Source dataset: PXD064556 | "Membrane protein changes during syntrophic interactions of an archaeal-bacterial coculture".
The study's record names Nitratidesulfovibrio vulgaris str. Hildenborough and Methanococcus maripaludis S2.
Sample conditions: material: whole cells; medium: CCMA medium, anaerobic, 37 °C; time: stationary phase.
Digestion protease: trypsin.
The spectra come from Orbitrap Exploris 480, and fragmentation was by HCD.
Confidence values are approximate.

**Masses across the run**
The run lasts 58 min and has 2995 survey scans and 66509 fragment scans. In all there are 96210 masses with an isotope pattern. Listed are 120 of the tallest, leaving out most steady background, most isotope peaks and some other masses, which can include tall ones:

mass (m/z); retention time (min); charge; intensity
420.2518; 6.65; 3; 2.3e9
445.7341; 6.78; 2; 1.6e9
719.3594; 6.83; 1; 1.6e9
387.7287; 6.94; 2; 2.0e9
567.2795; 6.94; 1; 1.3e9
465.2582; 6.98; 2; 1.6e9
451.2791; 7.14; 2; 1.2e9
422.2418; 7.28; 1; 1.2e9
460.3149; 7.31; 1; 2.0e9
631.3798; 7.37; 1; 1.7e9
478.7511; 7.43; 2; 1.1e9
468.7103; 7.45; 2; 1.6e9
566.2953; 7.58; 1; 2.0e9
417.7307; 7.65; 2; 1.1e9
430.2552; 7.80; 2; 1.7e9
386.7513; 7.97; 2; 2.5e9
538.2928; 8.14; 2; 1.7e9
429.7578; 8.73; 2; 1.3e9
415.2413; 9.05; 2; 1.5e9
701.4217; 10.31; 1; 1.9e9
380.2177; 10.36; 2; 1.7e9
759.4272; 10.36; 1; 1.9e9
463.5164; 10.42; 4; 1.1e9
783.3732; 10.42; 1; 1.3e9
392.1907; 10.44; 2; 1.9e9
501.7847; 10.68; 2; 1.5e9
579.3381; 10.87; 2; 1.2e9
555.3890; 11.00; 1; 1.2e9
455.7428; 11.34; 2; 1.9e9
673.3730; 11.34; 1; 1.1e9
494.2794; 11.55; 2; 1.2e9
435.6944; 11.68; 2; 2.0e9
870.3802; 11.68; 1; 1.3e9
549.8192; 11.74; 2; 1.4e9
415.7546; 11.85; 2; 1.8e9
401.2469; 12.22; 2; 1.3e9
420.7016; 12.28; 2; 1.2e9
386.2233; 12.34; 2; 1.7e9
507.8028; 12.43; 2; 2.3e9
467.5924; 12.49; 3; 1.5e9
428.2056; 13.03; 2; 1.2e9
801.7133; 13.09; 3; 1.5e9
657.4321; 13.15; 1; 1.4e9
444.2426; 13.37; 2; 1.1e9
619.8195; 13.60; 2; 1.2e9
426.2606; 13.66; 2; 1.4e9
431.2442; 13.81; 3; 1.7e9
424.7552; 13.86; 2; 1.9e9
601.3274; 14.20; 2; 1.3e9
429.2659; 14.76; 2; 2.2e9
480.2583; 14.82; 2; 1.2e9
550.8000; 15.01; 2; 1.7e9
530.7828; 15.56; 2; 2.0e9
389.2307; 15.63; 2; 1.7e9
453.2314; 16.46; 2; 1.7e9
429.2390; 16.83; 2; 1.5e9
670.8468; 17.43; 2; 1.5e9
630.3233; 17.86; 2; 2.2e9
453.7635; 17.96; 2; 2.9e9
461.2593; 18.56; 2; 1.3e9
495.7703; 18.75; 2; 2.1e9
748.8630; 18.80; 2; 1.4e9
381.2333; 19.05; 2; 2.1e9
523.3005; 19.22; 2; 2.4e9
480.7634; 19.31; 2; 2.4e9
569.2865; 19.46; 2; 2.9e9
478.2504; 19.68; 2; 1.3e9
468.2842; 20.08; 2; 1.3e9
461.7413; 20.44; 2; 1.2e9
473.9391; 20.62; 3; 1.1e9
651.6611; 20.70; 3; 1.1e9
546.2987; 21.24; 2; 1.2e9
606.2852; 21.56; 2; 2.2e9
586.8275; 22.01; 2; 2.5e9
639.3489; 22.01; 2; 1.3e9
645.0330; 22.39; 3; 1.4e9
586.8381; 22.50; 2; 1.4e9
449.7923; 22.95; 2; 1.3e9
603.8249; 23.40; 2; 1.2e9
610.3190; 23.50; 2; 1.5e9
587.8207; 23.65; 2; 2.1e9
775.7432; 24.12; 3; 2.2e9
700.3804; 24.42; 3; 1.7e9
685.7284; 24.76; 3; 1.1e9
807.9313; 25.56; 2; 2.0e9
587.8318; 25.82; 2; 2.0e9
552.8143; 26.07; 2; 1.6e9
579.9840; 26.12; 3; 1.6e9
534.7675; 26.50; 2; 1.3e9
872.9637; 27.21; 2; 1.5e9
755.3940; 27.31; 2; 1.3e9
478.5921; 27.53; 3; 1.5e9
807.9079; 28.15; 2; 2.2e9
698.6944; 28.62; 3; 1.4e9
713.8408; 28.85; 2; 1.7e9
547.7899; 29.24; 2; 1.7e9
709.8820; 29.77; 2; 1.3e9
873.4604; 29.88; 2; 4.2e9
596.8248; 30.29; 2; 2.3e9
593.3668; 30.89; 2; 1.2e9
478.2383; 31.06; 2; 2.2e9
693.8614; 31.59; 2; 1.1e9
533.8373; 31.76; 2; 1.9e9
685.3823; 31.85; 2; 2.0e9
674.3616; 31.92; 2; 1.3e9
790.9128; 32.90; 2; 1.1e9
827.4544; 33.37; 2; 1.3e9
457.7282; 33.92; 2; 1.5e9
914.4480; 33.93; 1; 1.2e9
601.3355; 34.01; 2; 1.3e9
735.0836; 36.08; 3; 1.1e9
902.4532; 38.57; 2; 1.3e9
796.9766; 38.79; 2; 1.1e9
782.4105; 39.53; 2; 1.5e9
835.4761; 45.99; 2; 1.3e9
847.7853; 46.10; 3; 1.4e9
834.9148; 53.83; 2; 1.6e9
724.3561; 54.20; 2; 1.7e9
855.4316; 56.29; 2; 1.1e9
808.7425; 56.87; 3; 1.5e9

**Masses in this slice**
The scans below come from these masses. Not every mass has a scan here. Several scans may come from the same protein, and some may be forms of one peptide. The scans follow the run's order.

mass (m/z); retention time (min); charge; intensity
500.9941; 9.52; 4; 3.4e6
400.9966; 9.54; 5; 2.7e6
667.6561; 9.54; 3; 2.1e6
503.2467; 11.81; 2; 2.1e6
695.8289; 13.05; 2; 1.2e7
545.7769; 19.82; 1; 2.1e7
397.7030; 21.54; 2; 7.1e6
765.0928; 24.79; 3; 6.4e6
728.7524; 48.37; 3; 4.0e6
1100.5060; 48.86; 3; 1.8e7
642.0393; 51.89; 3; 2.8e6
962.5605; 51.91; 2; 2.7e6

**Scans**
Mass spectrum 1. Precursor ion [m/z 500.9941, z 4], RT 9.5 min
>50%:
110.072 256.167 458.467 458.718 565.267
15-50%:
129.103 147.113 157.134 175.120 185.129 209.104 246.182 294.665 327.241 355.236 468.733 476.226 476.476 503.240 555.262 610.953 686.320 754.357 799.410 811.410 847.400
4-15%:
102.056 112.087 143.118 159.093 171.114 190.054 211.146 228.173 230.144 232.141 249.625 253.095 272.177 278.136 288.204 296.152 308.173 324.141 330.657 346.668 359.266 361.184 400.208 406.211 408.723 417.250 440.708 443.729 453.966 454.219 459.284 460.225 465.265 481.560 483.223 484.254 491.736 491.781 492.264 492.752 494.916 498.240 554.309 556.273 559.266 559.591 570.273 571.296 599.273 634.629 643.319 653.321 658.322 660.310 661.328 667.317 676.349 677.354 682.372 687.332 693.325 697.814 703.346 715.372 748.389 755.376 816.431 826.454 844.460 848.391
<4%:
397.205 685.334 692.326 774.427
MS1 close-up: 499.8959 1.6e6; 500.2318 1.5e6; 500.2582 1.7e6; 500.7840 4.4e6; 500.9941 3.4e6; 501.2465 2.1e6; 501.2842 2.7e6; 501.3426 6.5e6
Peak identities: 175.120: y1 +R; 232.141: y2 +G; 361.184: y3 +E; 498.240: y4 +H; 249.625: y4++; 555.262: y5 +G; 278.136: y5++; 692.326: y6 +H; 346.668: y6++; 440.708: y8++ +TS; 697.814: y12++; 754.357: y13++ +L; 503.240: y13+++; 847.400: y14++ +W; 565.267: y14+++; 610.953: y15+++ +H; 458.467: y15++++; 634.629: y16+++ +A; 476.226: y16++++; 171.114: b2 +VA; 308.173: b3 +H; 143.118: a2; 102.056: Imm-E; 110.072: Imm-H; 112.087: Imm-R-NH3; 159.093: Imm-W; 458.718: y15++++ 13C; 476.476: y16++++ 13C
Possible sequences:
#1 VAHWLNERDTSHGHEGR - 99%

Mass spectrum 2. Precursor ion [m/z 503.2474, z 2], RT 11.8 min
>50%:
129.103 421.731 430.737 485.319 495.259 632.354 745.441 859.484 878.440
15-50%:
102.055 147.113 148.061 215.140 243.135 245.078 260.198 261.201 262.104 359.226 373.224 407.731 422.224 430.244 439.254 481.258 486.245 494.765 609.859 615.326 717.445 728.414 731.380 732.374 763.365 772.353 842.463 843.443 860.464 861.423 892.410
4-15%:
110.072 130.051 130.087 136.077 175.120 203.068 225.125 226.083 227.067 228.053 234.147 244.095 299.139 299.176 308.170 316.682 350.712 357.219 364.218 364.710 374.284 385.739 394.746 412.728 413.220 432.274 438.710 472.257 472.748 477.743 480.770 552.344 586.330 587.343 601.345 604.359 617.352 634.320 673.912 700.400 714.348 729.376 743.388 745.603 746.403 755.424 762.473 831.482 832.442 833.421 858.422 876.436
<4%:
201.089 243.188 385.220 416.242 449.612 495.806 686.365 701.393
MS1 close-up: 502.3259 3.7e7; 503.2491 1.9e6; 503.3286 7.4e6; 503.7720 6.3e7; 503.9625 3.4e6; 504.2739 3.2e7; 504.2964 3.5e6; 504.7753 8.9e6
Peak identities: nothing assigned
Possible sequences: no reliable match

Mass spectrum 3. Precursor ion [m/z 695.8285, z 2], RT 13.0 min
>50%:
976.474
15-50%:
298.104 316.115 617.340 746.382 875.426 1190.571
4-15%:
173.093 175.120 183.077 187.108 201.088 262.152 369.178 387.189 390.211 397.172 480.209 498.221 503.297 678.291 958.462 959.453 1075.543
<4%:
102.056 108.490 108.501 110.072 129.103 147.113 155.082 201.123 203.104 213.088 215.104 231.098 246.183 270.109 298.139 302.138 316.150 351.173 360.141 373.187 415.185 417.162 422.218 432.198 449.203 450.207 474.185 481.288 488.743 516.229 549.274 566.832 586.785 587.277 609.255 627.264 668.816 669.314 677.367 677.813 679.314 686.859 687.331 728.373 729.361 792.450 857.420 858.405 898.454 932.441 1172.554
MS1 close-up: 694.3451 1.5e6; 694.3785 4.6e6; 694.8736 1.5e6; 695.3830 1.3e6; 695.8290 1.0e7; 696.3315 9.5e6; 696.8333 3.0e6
Peak identities: 175.120: y1 +R; 262.152: y2 +S; 390.211: y3 +Q; 503.297: y4 +I; 617.340: y5 +N; 746.382: y6 +E; 875.426: y7 +E; 976.474: y8 +T; 488.743: y8++; 1075.543: y9 +V; 1190.571: y10 +D; 201.088: b2 +EA; 316.115: b3 +D; 415.185: b4 +V; 516.229: b5 +T; 373.187: y3-NH3; 728.373: y6-H2O; 729.361: y6-NH3; 857.420: y7-H2O; 858.405: y7-NH3; 958.462: y8-H2O; 959.453: y8-NH3; 1172.554: y10-H2O; 586.785: y10-H2O++; 587.277: y10-NH3++; 183.077: b2-H2O; 298.104: b3-H2O; 397.172: b4-H2O; 498.221: b5-H2O; 627.264: b6-H2O; 102.056: a1; 173.093: a2; 387.189: a4; 187.108: internal-DV-CO; 201.123: internal-VT; 203.104: internal-TE-CO; 213.088: internal-TE-H2O; 215.104: internal-DV; 231.098: internal-TE; 298.139: internal-DVT-H2O; 316.150: internal-DVT; 360.141: internal-TEE; 474.185: internal-TEEN
Possible sequences:
#1 EADVTEENIQSR - 99%

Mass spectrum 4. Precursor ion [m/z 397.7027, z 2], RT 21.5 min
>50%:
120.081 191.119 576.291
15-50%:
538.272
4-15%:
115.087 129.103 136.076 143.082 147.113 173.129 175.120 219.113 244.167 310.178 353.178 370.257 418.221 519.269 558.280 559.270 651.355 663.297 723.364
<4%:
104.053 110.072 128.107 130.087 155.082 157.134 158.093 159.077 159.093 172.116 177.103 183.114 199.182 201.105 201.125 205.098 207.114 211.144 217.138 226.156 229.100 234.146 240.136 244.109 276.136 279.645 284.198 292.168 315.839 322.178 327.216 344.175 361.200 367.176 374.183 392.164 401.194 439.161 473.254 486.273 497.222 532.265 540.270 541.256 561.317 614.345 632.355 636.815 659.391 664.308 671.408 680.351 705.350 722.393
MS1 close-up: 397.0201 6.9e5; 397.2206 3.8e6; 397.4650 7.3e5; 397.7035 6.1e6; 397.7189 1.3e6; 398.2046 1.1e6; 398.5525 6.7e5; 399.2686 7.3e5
Peak identities: 175.120: y1 +R; 361.200: y2 +W; 418.221: y3 +G; 519.269: y4 +T; 576.291: y5 +G; 723.364: y6 +F; 219.113: b2 +AF; 276.136: b3 +G; 158.093: y1-NH3; 344.175: y2-NH3; 401.194: y3-NH3; 558.280: y5-H2O; 559.270: y5-NH3; 279.645: y5-H2O++; 705.350: y6-H2O; 353.178: y6-H2O++; 201.105: b2-H2O; 191.119: a2; 159.077: internal-GT; 177.103: internal-FG-CO; 205.098: internal-FG; 244.109: internal-GW; 120.081: Imm-F; 159.093: Imm-W
Possible sequences:
#1 AFGTGWR - 99%

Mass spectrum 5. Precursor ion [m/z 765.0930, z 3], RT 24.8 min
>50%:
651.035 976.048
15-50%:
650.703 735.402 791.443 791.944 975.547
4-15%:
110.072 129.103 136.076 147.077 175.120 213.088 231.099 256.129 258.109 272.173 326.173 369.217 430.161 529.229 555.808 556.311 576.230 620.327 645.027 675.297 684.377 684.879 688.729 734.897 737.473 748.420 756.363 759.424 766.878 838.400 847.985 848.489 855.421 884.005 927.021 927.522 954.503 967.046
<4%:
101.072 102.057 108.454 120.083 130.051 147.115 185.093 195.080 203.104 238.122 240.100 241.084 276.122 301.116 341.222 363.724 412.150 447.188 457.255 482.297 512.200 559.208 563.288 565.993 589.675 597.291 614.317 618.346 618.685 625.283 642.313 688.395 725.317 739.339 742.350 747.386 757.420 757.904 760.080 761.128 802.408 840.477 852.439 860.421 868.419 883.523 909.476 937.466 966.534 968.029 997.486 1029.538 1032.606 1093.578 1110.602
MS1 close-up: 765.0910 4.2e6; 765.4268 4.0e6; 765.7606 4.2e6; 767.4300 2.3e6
Peak identities: 175.120: y1 +R; 457.255: y4 +PGQ; 363.724: y6++ +LR; 1110.602: y10; 555.808: y10++; 620.327: y11++ +E; 734.897: y13++ +TK; 791.443: y14++ +L; 847.985: y15++ +I; 927.021: y17++ +SA; 975.547: y18++ +P; 650.703: y18+++; 688.395: y19+++ +I; 231.099: b2 +ET; 684.377: b13++; 1093.578: y10-NH3; 966.534: y18-H2O++; 213.088: b2-H2O; 326.173: b3-H2O; 102.057: a1; 203.104: a2; 256.129: internal-PSA; 369.217: internal-IPSA; 482.297: internal-PSAIL; 101.072: Imm-Q; 556.311: y10++ 13C; 684.879: b13++ 13C; 791.944: y14++ 13C
Possible sequences:
#1 ETIPSAILTKEPSAELRPGQR - 99%

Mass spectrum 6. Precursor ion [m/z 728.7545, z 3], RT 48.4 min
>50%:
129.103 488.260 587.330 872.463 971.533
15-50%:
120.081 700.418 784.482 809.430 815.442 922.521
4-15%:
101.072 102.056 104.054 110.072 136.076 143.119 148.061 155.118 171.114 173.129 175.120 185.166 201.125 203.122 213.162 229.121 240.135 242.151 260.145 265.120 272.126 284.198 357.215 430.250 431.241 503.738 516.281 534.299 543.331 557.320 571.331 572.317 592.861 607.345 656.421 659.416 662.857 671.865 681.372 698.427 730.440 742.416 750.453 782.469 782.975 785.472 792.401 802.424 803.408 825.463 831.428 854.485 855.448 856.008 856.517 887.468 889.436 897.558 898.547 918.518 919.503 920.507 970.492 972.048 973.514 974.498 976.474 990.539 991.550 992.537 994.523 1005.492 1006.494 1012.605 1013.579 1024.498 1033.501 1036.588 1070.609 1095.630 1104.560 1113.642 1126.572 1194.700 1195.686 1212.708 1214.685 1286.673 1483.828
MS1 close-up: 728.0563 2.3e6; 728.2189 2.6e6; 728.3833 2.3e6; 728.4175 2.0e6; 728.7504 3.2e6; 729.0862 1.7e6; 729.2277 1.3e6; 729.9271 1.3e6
Peak identities: 175.120: y1 +R; 431.241: y4 +NAA; 488.260: y5 +G; 587.330: y6 +V; 700.418: y7 +I; 815.442: y8 +D; 872.463: y9 +G; 971.533: y10 +V; 1070.609: y11 +V; 1286.673: y13 +DT; 260.145: b2 +MK; 430.250: b4 +VA; 543.331: b5 +L; 656.421: b6 +L; 784.482: b7 +Q; 897.558: b8 +I; 1012.605: b9 +D; 1113.642: b10 +T; 557.320: b10++; 1212.708: b11 +V; 1483.828: b14 +VGD; 742.416: b14++; 855.448: y9-NH3; 1095.630: b10-H2O; 1194.700: b11-H2O; 1195.686: b11-NH3; 143.119: internal-VA-CO; 171.114: internal-VA; 173.129: internal-TV-CO; 185.166: internal-IV-CO; 201.125: internal-TV; 213.162: internal-IV; 229.121: internal-ID; 242.151: internal-LQ; 272.126: internal-VGD; 284.198: internal-VAL; 357.215: internal-TVVG; 101.072: Imm-Q; 104.054: Imm-M
Possible sequences:
#1 MKVALLQIDTVVGDIVGNAAR selected as M+1 - 98%

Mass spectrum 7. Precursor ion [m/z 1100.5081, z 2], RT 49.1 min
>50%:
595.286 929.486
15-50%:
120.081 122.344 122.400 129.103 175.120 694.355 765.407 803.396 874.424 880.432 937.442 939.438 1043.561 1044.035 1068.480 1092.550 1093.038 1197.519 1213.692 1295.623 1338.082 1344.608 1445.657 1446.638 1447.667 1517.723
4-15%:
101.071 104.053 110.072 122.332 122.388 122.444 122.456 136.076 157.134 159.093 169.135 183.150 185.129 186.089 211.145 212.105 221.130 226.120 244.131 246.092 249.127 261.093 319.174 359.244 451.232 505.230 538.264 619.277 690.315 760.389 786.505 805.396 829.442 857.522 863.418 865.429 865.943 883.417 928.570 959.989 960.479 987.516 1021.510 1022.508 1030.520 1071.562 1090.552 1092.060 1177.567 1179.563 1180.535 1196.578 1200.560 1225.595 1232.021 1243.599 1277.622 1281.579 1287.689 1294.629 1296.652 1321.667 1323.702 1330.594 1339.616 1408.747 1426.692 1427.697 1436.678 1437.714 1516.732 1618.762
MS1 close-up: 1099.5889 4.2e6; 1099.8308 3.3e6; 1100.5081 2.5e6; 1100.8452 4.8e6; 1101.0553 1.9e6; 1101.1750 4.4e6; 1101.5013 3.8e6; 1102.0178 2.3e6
Peak identities: nothing assigned
Possible sequences: no reliable match
Seems to contain ions of: KNMMNAIAFSSVMEQTATFEMGDAVGSFER [z=3] - 175.120: y1; 451.232: y3; 538.264: y4; 595.286: y5; 694.355: y6; 803.396: b7; 874.424: b8; 937.442: y9; 1068.480: y10; 1197.519: y11; 1294.629: b12

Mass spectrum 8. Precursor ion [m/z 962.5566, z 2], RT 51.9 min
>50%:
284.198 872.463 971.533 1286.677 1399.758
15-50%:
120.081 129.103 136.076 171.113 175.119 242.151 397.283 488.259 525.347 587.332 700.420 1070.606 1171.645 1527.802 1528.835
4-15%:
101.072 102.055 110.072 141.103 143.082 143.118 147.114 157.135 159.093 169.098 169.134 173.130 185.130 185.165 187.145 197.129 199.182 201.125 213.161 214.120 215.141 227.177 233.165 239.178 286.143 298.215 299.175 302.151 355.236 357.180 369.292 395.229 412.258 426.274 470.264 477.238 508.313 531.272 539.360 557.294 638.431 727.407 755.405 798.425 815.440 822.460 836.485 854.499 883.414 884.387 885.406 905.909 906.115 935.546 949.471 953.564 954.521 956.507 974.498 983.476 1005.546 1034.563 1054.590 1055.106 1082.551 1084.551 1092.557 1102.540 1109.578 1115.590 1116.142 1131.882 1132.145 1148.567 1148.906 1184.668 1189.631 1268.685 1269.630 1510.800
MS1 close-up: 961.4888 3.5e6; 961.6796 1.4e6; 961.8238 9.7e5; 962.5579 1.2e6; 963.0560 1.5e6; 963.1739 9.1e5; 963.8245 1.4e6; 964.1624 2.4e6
Peak identities: 175.119: y1 +R; 488.259: y5; 587.332: y6 +V; 700.420: y7 +I; 815.440: y8 +D; 872.463: y9 +G; 971.533: y10 +V; 1070.606: y11 +V; 1171.645: y12 +T; 1286.677: y13 +D; 1399.758: y14 +I; 1527.802: y15 +Q; 171.113: b2 +VA; 284.198: b3 +L; 397.283: b4 +L; 525.347: b5 +Q; 638.431: b6 +I; 854.499: b8 +DT; 953.564: b9 +V; 798.425: y8-NH3; 1268.685: y13-H2O; 1269.630: y13-NH3; 1510.800: y15-NH3; 755.405: y15-H2O++; 508.313: b5-NH3; 836.485: b8-H2O; 935.546: b9-H2O; 143.118: a2; 143.082: internal-AA; 157.135: internal-AL-CO; 173.130: internal-TV-CO; 185.130: internal-AL; 185.165: internal-IV-CO; 199.182: internal-LL-CO; 201.125: internal-TV; 213.161: internal-IV; 227.177: internal-LL; 242.151: internal-LQ; 286.143: internal-GDI; 298.215: internal-ALL; 355.236: internal-LLQ; 357.180: internal-QID; 426.274: internal-ALLQ; 470.264: internal-LQID; 101.072: Imm-Q
Possible sequences:
#1 VALLQIDTVVGDIVGNAAR - 99%

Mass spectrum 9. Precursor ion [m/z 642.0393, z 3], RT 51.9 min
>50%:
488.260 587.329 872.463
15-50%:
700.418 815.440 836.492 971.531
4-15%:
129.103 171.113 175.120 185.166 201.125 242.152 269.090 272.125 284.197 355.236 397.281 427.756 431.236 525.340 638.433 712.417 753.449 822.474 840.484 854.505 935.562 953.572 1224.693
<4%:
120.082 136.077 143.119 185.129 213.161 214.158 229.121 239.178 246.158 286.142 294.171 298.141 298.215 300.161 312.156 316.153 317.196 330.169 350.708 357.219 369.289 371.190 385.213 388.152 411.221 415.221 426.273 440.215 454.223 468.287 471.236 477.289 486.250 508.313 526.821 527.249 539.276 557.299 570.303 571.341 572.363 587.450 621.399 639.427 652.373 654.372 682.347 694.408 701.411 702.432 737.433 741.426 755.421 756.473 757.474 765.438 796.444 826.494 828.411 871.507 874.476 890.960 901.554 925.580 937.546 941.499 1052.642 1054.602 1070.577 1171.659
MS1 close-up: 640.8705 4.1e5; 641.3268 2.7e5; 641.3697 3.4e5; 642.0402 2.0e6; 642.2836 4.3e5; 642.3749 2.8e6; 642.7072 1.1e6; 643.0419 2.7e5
The same neutral mass as scan 8, in a different charge state and at about the same time. Recurring here: scan 8's y1, y5, y6, y7, y8, y9, y10 and y12.
Peak identities: 175.120: y1 +R; 246.158: y2 +A; 317.196: y3 +A; 431.236: y4 +N; 488.260: y5 +G; 587.329: y6 +V; 294.171: y6++; 700.418: y7 +I; 350.708: y7++; 815.440: y8 +D; 872.463: y9 +G; 971.531: y10 +V; 1171.659: y12 +TV; 171.113: b2 +VA; 284.197: b3 +L; 397.281: b4 +L; 525.340: b5 +Q; 638.433: b6 +I; 753.449: b7 +D; 854.505: b8 +T; 953.572: b9 +V; 1052.642: b10 +V; 1224.693: b12 +GD; 471.236: y5-NH3; 570.303: y6-NH3; 755.421: y15-H2O++; 508.313: b5-NH3; 621.399: b6-NH3; 836.492: b8-H2O; 935.562: b9-H2O; 143.119: a2; 369.289: a4; 925.580: a9; 185.129: internal-AL; 185.166: internal-IV-CO; 201.125: internal-TV; 213.161: internal-IV; 214.158: internal-LQ-CO; 229.121: internal-ID; 242.152: internal-LQ; 272.125: internal-VGD; 286.142: internal-GDI; 298.141: internal-DTV-H2O; 298.215: internal-ALL; 312.156: internal-IDT-H2O; 316.153: internal-DTV; 330.169: internal-IDT; 355.236: internal-LLQ; 385.213: internal-VGDI; 415.221: internal-DTVV; 426.273: internal-ALLQ
Possible sequences:
#1 VALLQIDTVVGDIVGNAAR - 99%

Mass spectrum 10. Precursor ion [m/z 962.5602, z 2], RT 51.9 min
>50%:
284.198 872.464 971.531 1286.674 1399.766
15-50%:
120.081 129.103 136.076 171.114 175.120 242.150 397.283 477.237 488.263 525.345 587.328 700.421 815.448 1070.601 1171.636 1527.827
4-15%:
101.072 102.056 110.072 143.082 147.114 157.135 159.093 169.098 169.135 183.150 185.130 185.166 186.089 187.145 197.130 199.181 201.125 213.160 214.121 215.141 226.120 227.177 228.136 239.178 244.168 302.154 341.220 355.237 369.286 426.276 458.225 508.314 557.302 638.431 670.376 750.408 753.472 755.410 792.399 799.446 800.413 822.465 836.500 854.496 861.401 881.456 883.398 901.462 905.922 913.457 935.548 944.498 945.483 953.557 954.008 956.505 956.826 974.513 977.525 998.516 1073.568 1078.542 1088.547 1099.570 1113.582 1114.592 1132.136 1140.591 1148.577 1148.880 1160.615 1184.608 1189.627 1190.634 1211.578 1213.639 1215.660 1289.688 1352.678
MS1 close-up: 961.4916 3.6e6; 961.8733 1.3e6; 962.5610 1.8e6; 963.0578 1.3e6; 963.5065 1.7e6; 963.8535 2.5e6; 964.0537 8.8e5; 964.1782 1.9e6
The same precursor as scan 8 and at about the same time. Recurring here: that scan's y8, y9, y10, y11, y12, y13, y14 and y15.
Peak identities: 175.120: y1 +R; 488.263: y5; 587.328: y6 +V; 700.421: y7 +I; 815.448: y8 +D; 872.464: y9 +G; 971.531: y10 +V; 1070.601: y11 +V; 1171.636: y12 +T; 1286.674: y13 +D; 1399.766: y14 +I; 1527.827: y15 +Q; 171.114: b2 +VA; 284.198: b3 +L; 397.283: b4 +L; 525.345: b5 +Q; 638.431: b6 +I; 854.496: b8 +DT; 953.557: b9 +V; 755.410: y15-H2O++; 508.314: b5-NH3; 836.500: b8-H2O; 935.548: b9-H2O; 369.286: a4; 143.082: internal-AA; 157.135: internal-AL-CO; 185.130: internal-AL; 185.166: internal-IV-CO; 186.089: internal-NA; 199.181: internal-LL-CO; 201.125: internal-TV; 213.160: internal-IV; 227.177: internal-LL; 242.150: internal-LQ; 355.237: internal-LLQ; 426.276: internal-ALLQ; 458.225: internal-QIDT; 101.072: Imm-Q
Possible sequences:
#1 VALLQIDTVVGDIVGNAAR - 90%

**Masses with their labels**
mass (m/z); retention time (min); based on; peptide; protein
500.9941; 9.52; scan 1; VAHWLNERDTSHGHEGR; nadE
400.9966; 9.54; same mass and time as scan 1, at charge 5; VAHWLNERDTSHGHEGR; nadE
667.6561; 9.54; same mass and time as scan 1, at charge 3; VAHWLNERDTSHGHEGR; nadE
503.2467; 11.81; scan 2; unknown; -
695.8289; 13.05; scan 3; EADVTEENIQSR; nadE
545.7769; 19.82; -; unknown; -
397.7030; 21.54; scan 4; AFGTGWR; nadE
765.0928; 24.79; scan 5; ETIPSAILTKEPSAELRPGQR; nadE
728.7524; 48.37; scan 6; MKVALLQIDTVVGDIVGNAAR selected as M+1; nadE
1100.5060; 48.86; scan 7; unknown; -
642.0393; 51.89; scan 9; VALLQIDTVVGDIVGNAAR; nadE
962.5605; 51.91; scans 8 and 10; VALLQIDTVVGDIVGNAAR; nadE

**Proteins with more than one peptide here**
- Scans 1, 3, 4, 5, 6, 8, 9 and 10: 6 peptides of Glutamine-dependent NAD(+) synthetase (nadE, Q72BM5, Nitratidesulfovibrio vulgaris). These scans cover residues 1-21, 372-383, 438-454, 458-478 and 543-549 of its 559 residues.